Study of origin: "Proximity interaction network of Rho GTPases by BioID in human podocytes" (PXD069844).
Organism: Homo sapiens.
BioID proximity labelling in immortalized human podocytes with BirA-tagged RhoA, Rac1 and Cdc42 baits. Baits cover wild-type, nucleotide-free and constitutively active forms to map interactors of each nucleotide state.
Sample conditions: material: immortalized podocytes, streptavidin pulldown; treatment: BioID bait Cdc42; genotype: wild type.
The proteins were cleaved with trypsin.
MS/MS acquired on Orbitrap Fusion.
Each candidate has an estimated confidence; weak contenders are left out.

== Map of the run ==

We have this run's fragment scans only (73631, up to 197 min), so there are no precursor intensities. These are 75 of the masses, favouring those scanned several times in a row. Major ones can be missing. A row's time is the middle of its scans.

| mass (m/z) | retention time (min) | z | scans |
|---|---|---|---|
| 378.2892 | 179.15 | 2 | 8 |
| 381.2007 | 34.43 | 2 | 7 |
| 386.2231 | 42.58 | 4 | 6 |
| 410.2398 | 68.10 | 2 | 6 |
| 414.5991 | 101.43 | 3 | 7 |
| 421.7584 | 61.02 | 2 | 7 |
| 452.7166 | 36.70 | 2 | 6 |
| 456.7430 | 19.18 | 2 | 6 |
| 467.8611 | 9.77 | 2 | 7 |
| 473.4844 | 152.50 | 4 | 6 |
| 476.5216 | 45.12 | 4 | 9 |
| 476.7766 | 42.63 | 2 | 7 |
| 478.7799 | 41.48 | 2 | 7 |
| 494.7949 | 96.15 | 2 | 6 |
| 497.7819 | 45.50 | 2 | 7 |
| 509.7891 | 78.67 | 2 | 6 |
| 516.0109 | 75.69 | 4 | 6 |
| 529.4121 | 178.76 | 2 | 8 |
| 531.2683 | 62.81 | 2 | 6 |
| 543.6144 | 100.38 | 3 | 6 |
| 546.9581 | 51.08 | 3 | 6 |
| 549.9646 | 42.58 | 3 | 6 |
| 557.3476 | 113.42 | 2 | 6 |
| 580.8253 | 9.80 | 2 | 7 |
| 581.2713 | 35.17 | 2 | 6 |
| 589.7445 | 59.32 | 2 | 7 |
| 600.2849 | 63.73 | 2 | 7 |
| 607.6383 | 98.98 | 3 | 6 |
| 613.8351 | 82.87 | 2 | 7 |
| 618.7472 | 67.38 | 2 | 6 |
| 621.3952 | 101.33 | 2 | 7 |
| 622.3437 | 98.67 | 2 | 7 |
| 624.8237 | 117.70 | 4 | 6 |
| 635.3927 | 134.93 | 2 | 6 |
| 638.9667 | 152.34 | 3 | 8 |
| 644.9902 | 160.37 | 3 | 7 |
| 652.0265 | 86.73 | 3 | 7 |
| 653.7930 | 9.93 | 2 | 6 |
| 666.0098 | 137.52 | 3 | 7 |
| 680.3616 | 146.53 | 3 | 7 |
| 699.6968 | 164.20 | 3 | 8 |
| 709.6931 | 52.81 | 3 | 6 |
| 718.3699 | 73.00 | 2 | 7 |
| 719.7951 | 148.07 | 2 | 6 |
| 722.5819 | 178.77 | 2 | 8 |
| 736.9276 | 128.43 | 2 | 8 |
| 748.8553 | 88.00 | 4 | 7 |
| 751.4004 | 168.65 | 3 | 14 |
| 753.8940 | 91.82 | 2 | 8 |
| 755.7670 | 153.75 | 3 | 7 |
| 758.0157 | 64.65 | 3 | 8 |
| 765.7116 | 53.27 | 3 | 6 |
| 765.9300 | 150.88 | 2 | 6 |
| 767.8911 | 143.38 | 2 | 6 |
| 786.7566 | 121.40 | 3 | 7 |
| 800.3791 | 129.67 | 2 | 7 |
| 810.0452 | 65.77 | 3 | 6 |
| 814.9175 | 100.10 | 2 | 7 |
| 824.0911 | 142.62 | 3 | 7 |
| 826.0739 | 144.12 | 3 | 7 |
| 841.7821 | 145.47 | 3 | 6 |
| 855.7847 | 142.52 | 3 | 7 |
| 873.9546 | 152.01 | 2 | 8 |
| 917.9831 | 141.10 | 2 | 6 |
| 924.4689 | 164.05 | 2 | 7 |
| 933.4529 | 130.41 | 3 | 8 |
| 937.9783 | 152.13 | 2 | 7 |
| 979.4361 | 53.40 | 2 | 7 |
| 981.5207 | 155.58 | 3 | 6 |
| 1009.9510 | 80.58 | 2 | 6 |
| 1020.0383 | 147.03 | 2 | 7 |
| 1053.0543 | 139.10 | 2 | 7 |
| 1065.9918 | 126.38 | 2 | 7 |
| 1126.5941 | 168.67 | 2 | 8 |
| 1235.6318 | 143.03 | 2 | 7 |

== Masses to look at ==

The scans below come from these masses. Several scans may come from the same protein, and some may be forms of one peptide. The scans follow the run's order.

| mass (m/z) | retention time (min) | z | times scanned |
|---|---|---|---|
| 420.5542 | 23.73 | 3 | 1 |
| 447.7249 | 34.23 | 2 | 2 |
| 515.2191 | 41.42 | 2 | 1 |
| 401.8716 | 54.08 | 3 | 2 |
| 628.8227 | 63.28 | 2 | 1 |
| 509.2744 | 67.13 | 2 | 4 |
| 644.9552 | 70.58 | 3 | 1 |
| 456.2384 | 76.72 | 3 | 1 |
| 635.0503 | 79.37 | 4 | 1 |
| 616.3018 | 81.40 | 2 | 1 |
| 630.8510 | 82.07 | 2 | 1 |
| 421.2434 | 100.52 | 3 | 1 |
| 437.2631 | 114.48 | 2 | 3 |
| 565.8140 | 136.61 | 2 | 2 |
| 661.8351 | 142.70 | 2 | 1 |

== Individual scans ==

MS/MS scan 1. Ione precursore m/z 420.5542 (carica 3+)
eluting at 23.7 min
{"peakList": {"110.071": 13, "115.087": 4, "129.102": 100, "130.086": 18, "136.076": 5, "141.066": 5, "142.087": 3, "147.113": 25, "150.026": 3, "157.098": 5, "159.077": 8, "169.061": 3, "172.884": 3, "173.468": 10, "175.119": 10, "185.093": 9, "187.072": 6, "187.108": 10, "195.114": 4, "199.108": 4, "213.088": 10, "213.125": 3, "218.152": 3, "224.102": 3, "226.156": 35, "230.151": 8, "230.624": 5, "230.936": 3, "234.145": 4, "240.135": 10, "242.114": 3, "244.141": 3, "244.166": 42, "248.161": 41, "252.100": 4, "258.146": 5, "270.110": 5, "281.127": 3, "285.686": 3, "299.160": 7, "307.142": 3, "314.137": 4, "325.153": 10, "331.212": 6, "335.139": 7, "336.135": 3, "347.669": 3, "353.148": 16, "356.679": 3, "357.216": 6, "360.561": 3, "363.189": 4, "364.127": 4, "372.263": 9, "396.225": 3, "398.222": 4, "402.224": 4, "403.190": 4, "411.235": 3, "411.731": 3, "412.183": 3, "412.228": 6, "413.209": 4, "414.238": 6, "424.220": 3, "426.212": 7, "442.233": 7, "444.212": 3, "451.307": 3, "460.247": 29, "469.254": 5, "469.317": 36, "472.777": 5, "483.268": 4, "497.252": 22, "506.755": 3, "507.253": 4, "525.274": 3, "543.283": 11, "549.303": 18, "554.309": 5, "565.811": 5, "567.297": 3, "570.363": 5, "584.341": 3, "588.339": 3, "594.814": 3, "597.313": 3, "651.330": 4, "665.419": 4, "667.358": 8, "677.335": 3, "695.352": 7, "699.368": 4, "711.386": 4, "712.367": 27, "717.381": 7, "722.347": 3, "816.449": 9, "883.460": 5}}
Candidates, best first: unknown

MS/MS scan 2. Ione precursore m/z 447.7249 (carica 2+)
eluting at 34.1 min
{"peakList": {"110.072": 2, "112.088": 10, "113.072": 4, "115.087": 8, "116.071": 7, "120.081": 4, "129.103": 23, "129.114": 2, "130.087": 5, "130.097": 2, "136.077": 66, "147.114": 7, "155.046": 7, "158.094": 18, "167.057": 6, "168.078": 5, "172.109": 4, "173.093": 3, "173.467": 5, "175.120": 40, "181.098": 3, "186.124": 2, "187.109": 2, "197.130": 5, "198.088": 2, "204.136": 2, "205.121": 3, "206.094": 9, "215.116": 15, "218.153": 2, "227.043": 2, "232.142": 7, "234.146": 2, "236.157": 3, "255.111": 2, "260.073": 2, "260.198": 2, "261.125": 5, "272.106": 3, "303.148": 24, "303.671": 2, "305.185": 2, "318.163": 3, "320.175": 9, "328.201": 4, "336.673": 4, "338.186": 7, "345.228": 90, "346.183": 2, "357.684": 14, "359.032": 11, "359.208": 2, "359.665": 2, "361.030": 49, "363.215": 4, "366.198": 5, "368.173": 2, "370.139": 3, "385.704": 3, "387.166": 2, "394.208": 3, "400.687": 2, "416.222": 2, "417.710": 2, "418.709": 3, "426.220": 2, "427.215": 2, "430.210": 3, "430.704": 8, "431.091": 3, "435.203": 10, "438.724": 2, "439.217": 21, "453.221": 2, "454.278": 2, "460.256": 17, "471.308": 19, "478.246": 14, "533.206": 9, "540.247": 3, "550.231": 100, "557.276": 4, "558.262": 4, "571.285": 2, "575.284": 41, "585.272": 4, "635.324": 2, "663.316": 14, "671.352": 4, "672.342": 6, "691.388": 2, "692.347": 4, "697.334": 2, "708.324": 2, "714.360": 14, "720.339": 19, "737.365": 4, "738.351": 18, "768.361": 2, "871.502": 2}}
Candidates, best first:
1) YRDDIGR 99%
Interpreted peaks: 112.088 is immonium R-17, 129.114 is immonium R, 136.077 is immonium Y, 158.094 is y1-17, 175.120 is y1, 215.116 is y2-17, 232.142 is y2, 303.148 is b2-17, 320.175 is b2, 328.201 is y3-17, 345.228 is y3, 357.684 is y6-17(2+), 366.198 is y6(2+), 387.166 is int. RDD, 435.203 is b3, 438.724 is precursor-18(2+), 439.217 is precursor-17(2+), 460.256 is y4, 533.206 is b4-17, 550.231 is b4, 557.276 is y5-18, 558.262 is y5-17, 575.284 is y5, 635.324 is a5, 663.316 is b5, 692.347 is a6, 714.360 is y6-17, 720.339 is b6

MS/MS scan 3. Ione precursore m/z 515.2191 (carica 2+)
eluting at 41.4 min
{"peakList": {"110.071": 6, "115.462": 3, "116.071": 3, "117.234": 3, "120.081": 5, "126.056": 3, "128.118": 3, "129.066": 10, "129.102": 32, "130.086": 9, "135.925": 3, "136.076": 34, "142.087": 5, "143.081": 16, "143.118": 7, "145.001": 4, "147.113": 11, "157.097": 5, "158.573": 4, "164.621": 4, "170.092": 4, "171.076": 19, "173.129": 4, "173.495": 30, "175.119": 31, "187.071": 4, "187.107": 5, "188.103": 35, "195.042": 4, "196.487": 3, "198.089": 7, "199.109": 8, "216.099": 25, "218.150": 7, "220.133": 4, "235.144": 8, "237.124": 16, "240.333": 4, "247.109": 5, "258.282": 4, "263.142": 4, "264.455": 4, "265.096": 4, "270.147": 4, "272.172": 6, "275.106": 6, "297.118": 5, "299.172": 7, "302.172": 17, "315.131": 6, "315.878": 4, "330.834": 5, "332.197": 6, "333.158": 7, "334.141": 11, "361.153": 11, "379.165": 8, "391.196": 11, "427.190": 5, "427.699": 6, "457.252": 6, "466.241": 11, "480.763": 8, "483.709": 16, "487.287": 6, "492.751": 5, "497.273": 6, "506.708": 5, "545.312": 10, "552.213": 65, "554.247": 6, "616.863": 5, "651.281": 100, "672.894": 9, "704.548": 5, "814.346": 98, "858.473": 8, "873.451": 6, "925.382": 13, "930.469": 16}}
Candidates, best first:
1) NTYVC[Carboxymethyl]SER 99%
Interpreted peaks: 136.076 is immonium Y, 175.119 is y1, 188.103 is a2, 198.089 is b2-18, 216.099 is b2, 235.144 is int. YV-28, 263.142 is int. YV, 361.153 is b3-18, 379.165 is b3, 391.196 is y3, 506.708 is precursor-17(2+), 552.213 is y4, 651.281 is y5, 814.346 is y6

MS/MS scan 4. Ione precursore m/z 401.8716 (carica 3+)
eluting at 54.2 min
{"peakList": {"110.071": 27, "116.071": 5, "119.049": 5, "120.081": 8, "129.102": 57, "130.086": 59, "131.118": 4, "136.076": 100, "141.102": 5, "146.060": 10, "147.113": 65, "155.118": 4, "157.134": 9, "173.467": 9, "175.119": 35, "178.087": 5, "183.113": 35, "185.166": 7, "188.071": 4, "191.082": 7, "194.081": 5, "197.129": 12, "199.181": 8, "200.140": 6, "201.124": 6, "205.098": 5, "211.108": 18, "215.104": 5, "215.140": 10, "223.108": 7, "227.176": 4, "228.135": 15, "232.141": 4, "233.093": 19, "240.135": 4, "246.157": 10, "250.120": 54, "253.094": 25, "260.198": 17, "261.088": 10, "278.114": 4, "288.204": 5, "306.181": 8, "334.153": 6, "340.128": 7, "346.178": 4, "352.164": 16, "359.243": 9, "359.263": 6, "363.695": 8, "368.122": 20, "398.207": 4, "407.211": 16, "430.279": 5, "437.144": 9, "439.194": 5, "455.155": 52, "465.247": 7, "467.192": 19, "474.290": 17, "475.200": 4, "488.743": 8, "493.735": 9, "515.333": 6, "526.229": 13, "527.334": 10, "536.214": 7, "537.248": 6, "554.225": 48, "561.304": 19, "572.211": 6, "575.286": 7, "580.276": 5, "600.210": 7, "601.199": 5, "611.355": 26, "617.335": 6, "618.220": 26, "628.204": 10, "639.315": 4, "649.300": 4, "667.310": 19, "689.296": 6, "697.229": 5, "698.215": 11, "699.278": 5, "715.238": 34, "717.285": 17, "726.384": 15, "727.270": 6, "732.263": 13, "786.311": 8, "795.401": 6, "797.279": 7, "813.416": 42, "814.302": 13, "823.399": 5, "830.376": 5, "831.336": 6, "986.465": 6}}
Candidates, best first:
1) LNYSDHDVIK 99%
Interpreted peaks: 110.071 is immonium H, 129.102 is y1-18, 130.086 is y1-17, 136.076 is immonium Y, 147.113 is y1, 200.140 is a2, 211.108 is b2-17, 228.135 is b2, 260.198 is y2, 306.181 is y5(2+), 340.128 is int. SDH, 352.164 is int. HDV, 359.263 is y3, 363.695 is y6(2+), 368.122 is int. DHD, 398.207 is y7-18(2+), 407.211 is y7(2+), 455.155 is int. SDHD, 465.247 is int. HDVI, 467.192 is int. DHDV, 474.290 is y4, 488.743 is y8(2+), 537.248 is y9-17(2+), 611.355 is y5, 726.384 is y6, 795.401 is y7-18, 813.416 is y7

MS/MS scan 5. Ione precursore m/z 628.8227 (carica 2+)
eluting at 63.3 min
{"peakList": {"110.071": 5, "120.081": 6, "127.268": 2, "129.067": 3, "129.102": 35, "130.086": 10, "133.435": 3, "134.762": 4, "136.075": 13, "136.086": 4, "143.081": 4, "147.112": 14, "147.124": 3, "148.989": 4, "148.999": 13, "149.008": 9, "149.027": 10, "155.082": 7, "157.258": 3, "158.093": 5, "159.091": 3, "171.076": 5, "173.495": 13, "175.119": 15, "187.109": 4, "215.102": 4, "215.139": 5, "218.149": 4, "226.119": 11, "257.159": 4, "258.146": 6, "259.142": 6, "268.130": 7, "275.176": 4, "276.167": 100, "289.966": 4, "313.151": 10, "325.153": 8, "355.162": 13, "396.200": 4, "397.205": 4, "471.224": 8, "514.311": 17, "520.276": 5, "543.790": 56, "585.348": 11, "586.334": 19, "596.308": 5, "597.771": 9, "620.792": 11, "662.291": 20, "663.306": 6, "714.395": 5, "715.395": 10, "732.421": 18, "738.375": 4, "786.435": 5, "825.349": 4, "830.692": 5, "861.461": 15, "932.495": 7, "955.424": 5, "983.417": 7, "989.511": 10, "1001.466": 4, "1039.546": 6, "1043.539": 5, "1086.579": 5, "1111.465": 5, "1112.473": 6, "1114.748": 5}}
Candidates, best first:
1) [Formyl]-AAPGAEFAPNKR 85%
Interpreted peaks: 120.081 is immonium F, 143.081 is a2, 158.093 is y1-17, 171.076 is b2, 175.119 is y1, 226.119 is int. APG, 268.130 is b3, 325.153 is b4, 355.162 is int. PGAE, 514.311 is y4, 543.790 is y10(2+), 585.348 is y5, 715.395 is y6-17, 732.421 is y6, 861.461 is y7, 932.495 is y8, 989.511 is y9, 1086.579 is y10

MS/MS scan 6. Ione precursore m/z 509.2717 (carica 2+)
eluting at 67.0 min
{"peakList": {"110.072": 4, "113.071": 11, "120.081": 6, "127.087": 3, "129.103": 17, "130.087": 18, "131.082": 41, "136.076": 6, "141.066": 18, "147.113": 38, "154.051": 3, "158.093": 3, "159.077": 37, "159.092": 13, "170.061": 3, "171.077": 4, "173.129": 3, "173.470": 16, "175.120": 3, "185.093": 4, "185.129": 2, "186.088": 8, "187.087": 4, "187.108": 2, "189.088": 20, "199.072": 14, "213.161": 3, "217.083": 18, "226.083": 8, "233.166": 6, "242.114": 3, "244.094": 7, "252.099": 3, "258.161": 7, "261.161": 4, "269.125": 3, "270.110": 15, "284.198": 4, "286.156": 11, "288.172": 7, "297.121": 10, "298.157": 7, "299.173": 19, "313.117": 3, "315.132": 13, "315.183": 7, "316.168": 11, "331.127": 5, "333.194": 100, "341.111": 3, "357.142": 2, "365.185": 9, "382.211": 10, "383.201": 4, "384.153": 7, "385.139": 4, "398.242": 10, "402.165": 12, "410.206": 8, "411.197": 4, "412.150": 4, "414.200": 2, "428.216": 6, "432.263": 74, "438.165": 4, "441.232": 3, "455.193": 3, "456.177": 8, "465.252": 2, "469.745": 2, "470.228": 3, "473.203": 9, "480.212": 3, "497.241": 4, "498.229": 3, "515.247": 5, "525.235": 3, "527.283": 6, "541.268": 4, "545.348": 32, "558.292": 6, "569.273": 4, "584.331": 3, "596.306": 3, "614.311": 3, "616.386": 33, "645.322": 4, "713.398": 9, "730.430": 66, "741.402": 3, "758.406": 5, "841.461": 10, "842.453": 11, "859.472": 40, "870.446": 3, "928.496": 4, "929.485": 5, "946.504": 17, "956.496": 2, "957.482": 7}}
Candidates, best first:
1) ASENAIVWK 99%
Interpreted peaks: 129.103 is y1-18, 130.087 is y1-17, 131.082 is a2, 141.066 is b2-18, 147.113 is y1, 158.093 is int. NA-28, 159.077 is b2, 159.092 is immonium W, 185.129 is int. AI, 186.088 is int. NA, 189.088 is int. SE-28, 199.072 is int. SE-18, 213.161 is int. IV, 217.083 is int. SE, 226.083 is int. EN-18, 244.094 is int. EN, 258.161 is int. VW-28, 270.110 is b3-18, 284.198 is int. AIV, 286.156 is int. VW, 297.121 is int. ENA-18, 299.173 is int. NAI, 313.117 is int. SEN-18, 315.132 is int. ENA, 315.183 is y2-18, 316.168 is y2-17, 331.127 is int. SEN, 333.194 is y2, 384.153 is b4-18, 385.139 is b4-17, 398.242 is int. NAIV, 402.165 is b4, 428.216 is int. ENAI, 432.263 is y3, 455.193 is b5-18, 456.177 is b5-17, 473.203 is b5, 545.348 is y4, 616.386 is y5, 713.398 is y6-17, 730.430 is y6, 841.461 is y7-18, 842.453 is y7-17, 859.472 is y7, 928.496 is y8-18, 929.485 is y8-17, 946.504 is y8

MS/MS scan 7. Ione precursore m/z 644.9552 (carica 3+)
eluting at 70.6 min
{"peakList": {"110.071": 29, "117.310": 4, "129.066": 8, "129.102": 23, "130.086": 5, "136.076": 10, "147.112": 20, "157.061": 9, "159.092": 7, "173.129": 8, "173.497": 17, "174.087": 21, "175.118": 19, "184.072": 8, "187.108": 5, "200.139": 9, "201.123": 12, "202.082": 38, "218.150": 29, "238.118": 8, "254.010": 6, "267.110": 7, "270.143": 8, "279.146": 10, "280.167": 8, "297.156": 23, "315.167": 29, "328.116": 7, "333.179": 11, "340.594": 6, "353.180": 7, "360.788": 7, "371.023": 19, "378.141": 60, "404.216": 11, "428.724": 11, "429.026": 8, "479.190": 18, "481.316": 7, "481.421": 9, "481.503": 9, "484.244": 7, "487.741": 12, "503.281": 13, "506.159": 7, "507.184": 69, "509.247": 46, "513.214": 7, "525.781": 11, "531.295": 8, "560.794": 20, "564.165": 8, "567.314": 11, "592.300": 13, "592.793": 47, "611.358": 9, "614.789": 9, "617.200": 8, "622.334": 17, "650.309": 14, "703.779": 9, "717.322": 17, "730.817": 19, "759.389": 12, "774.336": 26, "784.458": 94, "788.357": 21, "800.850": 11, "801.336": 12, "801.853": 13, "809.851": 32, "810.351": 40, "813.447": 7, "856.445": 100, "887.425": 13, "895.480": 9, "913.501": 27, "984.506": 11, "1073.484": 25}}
Candidates, best first:
1) NSIASC[Carboxymethyl]ADEQPHIGNYR 99%
Interpreted peaks: 110.071 is immonium H, 136.076 is immonium Y, 174.087 is a2, 175.118 is y1, 184.072 is b2-18, 202.082 is b2, 297.156 is b3-18, 315.167 is b3, 428.724 is y7(2+), 484.244 is y8-17(2+), 509.247 is y4, 614.789 is y10(2+), 622.334 is y5, 650.309 is y11(2+), 730.817 is y12(2+), 759.389 is y6, 774.336 is y13(2+), 800.850 is y14-18(2+), 801.336 is y14-17(2+), 809.851 is y14(2+), 810.351 is y14(2+) iso1, 856.445 is y7, 984.506 is y8

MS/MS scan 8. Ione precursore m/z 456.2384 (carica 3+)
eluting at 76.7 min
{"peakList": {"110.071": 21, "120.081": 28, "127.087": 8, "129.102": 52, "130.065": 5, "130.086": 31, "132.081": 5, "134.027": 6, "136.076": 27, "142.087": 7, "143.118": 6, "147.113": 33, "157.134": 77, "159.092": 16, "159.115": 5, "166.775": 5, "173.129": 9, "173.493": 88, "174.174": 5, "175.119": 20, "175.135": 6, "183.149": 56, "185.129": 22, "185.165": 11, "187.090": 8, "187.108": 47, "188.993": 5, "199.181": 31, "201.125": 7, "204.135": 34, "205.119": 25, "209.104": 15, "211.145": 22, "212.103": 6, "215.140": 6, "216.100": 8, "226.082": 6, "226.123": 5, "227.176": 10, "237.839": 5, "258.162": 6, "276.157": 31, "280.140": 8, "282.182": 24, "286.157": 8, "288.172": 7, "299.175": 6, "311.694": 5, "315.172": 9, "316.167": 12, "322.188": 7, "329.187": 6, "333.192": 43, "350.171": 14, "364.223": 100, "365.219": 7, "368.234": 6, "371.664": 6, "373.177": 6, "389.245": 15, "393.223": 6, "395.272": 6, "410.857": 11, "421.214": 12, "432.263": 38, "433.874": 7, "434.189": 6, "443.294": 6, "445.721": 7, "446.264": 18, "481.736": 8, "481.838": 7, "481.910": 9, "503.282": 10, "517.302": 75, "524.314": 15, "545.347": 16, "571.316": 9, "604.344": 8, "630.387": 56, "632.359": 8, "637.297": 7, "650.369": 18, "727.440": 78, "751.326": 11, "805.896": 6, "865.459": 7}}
Relative to scan 6, this peptide measures about 349.16 Da heavier. Recurring here: scan 6's y1, y2, y3 and y4. Shifted by that mass: scan 6's b4 to 751.326 (b6 here).
Candidates, best first:
1) YK[Carboxymethyl]ASENAIVWK 75%
Interpreted peaks: 129.102 is y1-18, 130.086 is y1-17, 136.076 is immonium Y, 147.113 is y1, 159.092 is immonium W, 316.167 is y2-17, 333.192 is y2, 350.171 is b2, 421.214 is b3, 432.263 is y3, 545.347 is y4, 751.326 is b6

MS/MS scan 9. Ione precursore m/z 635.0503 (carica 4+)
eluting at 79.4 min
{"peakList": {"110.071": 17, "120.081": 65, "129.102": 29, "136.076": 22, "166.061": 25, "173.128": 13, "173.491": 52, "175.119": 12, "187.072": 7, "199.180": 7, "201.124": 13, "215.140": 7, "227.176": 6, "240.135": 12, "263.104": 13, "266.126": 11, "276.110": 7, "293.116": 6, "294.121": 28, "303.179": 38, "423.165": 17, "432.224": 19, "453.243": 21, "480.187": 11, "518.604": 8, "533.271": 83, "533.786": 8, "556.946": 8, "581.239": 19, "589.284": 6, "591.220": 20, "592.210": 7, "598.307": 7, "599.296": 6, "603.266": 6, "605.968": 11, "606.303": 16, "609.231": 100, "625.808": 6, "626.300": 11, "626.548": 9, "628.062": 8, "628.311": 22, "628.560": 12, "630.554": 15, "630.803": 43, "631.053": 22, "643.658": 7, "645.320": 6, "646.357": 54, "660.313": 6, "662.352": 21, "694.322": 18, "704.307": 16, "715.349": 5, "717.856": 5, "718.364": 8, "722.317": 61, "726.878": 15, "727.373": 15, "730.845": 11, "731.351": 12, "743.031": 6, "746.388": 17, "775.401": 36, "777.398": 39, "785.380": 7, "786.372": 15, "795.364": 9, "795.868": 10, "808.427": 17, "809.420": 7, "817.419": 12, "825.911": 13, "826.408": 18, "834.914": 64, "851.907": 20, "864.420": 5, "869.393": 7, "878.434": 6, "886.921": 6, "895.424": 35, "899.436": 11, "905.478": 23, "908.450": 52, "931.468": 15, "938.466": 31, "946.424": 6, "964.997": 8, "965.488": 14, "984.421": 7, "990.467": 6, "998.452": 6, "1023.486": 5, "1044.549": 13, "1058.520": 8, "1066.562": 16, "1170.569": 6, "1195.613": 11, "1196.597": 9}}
Candidates, best first:
1) [Formyl]-HQEGEIFDTEKEKYEITEQR 85%
Interpreted peaks: 110.071 is immonium H, 120.081 is immonium F, 136.076 is immonium Y, 166.061 is b1, 175.119 is y1, 187.072 is int. EG, 215.140 is int. IT, 263.104 is int. FD, 266.126 is a2, 276.110 is b2-18, 293.116 is int. YE, 294.121 is b2, 303.179 is y2, 423.165 is b3, 432.224 is y3, 480.187 is b4, 518.604 is y12(3+), 533.271 is y4, 533.786 is y8(2+), 556.946 is y13(3+), 581.239 is a5, 591.220 is b5-18, 592.210 is b5-17, 598.307 is y9(2+), 605.968 is y14(3+), 606.303 is y14(3+) iso1, 609.231 is b5, 630.554 is precursor-18(4+), 630.803 is precursor-17(4+), 631.053 is precursor-17(4+) iso1, 643.658 is y15(3+), 646.357 is y5, 662.352 is y10(2+), 694.322 is a6, 704.307 is b6-18, 718.364 is y11-17(2+), 722.317 is b6, 726.878 is y11(2+), 775.401 is y6, 777.398 is y12(2+), 825.911 is y13-18(2+), 826.408 is y13-17(2+), 834.914 is y13(2+), 869.393 is b7, 899.436 is y14-18(2+), 908.450 is y14(2+), 938.466 is y7, 946.424 is b15(2+), 964.997 is y15(2+), 984.421 is b8, 1066.562 is y8, 1195.613 is y9

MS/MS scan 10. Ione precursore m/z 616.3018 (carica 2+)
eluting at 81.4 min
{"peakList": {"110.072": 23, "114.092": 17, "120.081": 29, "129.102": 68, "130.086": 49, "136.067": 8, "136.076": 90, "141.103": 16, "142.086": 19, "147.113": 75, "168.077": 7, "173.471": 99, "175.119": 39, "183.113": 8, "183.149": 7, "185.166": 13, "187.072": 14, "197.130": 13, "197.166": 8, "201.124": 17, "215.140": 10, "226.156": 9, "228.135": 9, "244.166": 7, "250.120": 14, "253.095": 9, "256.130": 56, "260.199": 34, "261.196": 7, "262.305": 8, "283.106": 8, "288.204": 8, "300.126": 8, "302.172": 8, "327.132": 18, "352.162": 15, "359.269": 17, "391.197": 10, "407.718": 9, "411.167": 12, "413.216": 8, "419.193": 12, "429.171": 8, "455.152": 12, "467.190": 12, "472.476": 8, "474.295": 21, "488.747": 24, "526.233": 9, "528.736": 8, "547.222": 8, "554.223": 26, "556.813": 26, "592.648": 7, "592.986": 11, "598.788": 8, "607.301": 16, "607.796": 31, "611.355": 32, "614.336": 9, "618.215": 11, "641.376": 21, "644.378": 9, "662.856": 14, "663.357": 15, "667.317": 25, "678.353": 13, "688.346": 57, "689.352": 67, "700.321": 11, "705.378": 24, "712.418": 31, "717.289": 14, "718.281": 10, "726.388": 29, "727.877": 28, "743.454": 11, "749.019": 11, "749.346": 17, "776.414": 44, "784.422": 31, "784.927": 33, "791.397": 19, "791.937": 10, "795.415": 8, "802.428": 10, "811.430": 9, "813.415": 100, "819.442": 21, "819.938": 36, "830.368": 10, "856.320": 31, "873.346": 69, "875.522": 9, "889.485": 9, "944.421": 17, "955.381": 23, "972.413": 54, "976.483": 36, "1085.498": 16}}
Against scan 4, this peptide measures about 28.00 Da heavier. Shared peaks include scan 4's y1, y2, y3, y4, y5, y6, y7 and y8(2+). Moved by the same mass: that scan's b2 to 256.130.
Candidates, best first:
1) [Formyl]-LNYSDHDVIK 85%
Interpreted peaks: 110.072 is immonium H, 114.092 is a1, 129.102 is y1-18, 130.086 is y1-17, 136.076 is immonium Y, 142.086 is b1, 147.113 is y1, 228.135 is a2, 253.095 is int. DH, 256.130 is b2, 260.199 is y2, 352.162 is int. HDV, 359.269 is y3, 391.197 is a3, 419.193 is b3, 467.190 is int. DHDV, 474.295 is y4, 488.747 is y8(2+), 607.301 is precursor-18(2+), 607.796 is precursor-17(2+), 611.355 is y5, 726.388 is y6, 795.415 is y7-18, 813.415 is y7, 856.320 is b7-17, 873.346 is b7, 944.421 is a8, 955.381 is b8-17, 972.413 is b8, 976.483 is y8, 1085.498 is b9

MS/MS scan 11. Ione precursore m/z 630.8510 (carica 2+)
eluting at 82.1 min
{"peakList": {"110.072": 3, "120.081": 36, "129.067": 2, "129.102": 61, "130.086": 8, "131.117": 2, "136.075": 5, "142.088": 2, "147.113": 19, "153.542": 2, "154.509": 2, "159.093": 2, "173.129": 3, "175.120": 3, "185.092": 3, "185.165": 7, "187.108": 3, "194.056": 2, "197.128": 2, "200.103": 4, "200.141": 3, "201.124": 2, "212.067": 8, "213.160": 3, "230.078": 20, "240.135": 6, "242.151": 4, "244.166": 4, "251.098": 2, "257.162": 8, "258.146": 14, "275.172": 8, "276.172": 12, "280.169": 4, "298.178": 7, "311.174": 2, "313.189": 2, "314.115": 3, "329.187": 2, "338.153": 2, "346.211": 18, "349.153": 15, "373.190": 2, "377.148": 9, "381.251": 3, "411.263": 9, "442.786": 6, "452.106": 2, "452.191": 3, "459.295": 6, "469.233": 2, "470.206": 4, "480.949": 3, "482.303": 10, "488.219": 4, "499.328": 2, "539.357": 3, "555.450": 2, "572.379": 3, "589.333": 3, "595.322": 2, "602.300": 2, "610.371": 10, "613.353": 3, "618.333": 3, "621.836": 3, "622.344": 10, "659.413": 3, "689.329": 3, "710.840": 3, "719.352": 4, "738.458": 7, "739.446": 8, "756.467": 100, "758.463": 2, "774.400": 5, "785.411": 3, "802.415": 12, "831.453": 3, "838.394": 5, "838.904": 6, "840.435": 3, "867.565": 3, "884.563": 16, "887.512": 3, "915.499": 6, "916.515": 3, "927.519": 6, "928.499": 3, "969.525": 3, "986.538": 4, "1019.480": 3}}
Candidates, best first:
1) [Formyl]-SNFKPSLLAQK 90%
Interpreted peaks: 120.081 is immonium F, 129.102 is y1-18, 130.086 is y1-17, 147.113 is y1, 173.129 is int. SL-28, 185.092 is int. PS, 200.103 is int. AQ, 201.124 is int. SL, 212.067 is b2-18, 230.078 is b2, 257.162 is y2-18, 258.146 is y2-17, 275.172 is y2, 276.172 is int. FK, 280.169 is int. PSL-18, 298.178 is int. PSL, 313.189 is int. KPS, 329.187 is y3-17, 346.211 is y3, 349.153 is a3, 377.148 is b3, 411.263 is int. PSLL, 442.786 is y8(2+), 459.295 is y4, 482.303 is int. PSLLA, 488.219 is b4-17, 572.379 is y5, 602.300 is b5, 622.344 is precursor-17(2+), 659.413 is y6, 689.329 is b6, 738.458 is y7-18, 739.446 is y7-17, 756.467 is y7, 802.415 is b7, 884.563 is y8, 915.499 is b8, 986.538 is b9

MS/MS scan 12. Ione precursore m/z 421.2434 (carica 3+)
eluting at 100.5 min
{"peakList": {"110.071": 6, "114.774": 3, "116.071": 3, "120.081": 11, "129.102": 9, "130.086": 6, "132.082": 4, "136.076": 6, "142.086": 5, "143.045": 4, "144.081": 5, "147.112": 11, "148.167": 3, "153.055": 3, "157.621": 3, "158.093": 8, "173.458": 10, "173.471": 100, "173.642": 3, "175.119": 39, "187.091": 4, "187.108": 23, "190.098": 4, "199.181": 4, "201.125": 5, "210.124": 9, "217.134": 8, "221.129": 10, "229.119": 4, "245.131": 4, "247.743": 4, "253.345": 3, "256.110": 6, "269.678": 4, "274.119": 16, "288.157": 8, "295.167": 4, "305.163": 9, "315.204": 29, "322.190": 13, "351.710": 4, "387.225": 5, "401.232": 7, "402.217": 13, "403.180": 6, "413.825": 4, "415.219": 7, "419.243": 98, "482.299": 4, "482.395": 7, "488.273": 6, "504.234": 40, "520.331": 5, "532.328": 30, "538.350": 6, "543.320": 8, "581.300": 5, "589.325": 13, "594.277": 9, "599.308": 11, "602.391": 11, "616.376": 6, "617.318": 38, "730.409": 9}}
Candidates, best first:
1) TTK[Carboxymethyl]DIILPFR 70%
Interpreted peaks: 120.081 is immonium F, 158.093 is y1-17, 175.119 is y1, 201.125 is int. DI-28, 210.124 is y3(2+), 217.134 is int. PF-28, 229.119 is int. DI, 245.131 is int. PF, 288.157 is int. TK[Carboxymethyl], 305.163 is y2-17, 322.190 is y2, 401.232 is y3-18, 402.217 is y3-17, 415.219 is int. K[Carboxymethyl]DI, 419.243 is y3, 504.234 is b4, 532.328 is y4, 589.325 is a5, 599.308 is b5-18, 617.318 is b5, 730.409 is b6

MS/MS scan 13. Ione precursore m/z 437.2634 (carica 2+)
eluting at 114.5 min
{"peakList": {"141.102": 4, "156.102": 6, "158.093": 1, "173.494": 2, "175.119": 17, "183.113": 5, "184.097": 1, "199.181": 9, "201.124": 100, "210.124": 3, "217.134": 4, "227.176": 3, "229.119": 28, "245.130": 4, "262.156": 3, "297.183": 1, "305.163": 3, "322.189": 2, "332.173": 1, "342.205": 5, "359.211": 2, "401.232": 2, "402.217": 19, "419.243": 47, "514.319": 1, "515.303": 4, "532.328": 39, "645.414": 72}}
Candidates, best first:
1) DIILPFR 99%
Interpreted peaks: 158.093 is y1-17, 175.119 is y1, 199.181 is int. II-28, 201.124 is a2, 217.134 is int. PF-28, 227.176 is int. II, 229.119 is b2, 245.130 is int. PF, 305.163 is y2-17, 322.189 is y2, 342.205 is b3, 401.232 is y3-18, 402.217 is y3-17, 419.243 is y3, 514.319 is y4-18, 515.303 is y4-17, 532.328 is y4, 645.414 is y5

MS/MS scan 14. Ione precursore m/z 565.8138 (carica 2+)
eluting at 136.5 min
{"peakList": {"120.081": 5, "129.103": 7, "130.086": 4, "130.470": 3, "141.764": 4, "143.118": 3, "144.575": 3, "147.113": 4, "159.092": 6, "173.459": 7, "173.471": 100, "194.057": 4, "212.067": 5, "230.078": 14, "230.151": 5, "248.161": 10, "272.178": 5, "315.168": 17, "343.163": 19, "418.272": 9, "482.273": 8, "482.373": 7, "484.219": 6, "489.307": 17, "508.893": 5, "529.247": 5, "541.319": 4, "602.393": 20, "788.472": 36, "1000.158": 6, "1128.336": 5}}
Candidates, best first:
1) [Formyl]-SNIWLAAVTK 85%
Interpreted peaks: 129.103 is y1-18, 130.086 is y1-17, 147.113 is y1, 159.092 is immonium W, 212.067 is b2-18, 230.078 is b2, 230.151 is y2-18, 248.161 is y2, 315.168 is a3, 343.163 is b3, 418.272 is y4, 489.307 is y5, 529.247 is b4, 602.393 is y6, 788.472 is y7

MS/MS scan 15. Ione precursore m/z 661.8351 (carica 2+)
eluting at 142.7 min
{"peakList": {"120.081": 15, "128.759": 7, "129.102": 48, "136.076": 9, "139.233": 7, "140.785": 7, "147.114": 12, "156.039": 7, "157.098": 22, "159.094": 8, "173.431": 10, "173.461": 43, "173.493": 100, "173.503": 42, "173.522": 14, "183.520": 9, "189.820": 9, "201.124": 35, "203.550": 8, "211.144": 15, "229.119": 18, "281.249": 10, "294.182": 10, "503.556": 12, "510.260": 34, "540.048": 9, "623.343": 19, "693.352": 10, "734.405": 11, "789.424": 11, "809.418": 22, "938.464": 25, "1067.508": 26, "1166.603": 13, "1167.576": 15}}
Candidates, best first:
1) GVVEEWLSEFK 99%
Interpreted peaks: 120.081 is immonium F, 129.102 is a2, 147.114 is y1, 157.098 is b2, 159.094 is immonium W, 294.182 is y2, 510.260 is y4, 623.343 is y5, 809.418 is y6, 938.464 is y7, 1067.508 is y8

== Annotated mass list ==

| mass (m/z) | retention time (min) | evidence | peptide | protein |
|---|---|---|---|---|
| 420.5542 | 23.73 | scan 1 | unknown | - |
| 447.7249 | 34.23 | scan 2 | YRDDIGR | AP2M1 |
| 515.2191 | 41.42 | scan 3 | NTYVC[Carboxymethyl]SER | MARK3 |
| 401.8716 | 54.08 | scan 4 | LNYSDHDVIK | AP2M1 |
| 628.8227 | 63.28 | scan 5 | [Formyl]-AAPGAEFAPNKR | NONO |
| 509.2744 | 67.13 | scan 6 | ASENAIVWK | AP2M1 |
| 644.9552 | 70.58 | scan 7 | NSIASC[Carboxymethyl]ADEQPHIGNYR | MARK3 |
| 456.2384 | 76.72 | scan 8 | YK[Carboxymethyl]ASENAIVWK (uncertain) | AP2M1, if the peptide is right |
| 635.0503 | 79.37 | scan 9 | [Formyl]-HQEGEIFDTEKEKYEITEQR | RPL6 |
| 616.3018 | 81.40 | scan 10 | [Formyl]-LNYSDHDVIK | AP2M1 |
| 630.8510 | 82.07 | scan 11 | [Formyl]-SNFKPSLLAQK | AP2M1 |
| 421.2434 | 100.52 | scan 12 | TTK[Carboxymethyl]DIILPFR (uncertain) | AP2M1, if the peptide is right |
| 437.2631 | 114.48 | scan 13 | DIILPFR | AP2M1 |
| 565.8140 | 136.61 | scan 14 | [Formyl]-SNIWLAAVTK | AP2M1 |
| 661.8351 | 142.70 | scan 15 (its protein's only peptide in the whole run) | GVVEEWLSEFK | HYCC1 (rests on one peptide) |

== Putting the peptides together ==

- Scans 2, 4, 6, 10, 11, 13 and 14: 6 peptides of AP-2 complex subunit mu (AP2M1, Q96CW1). These scans cover residues 20-26, 61-70, 282-288, 309-319, 346-354 and 411-420 of its 435 residues. Scans 8 and 12 may belong here too.
- Scans 3 and 7: 2 peptides of MAP/microtubule affinity-regulating kinase 3 (MARK3, P27448). These scans cover residues 41-57 and 506-513 of its 753 residues.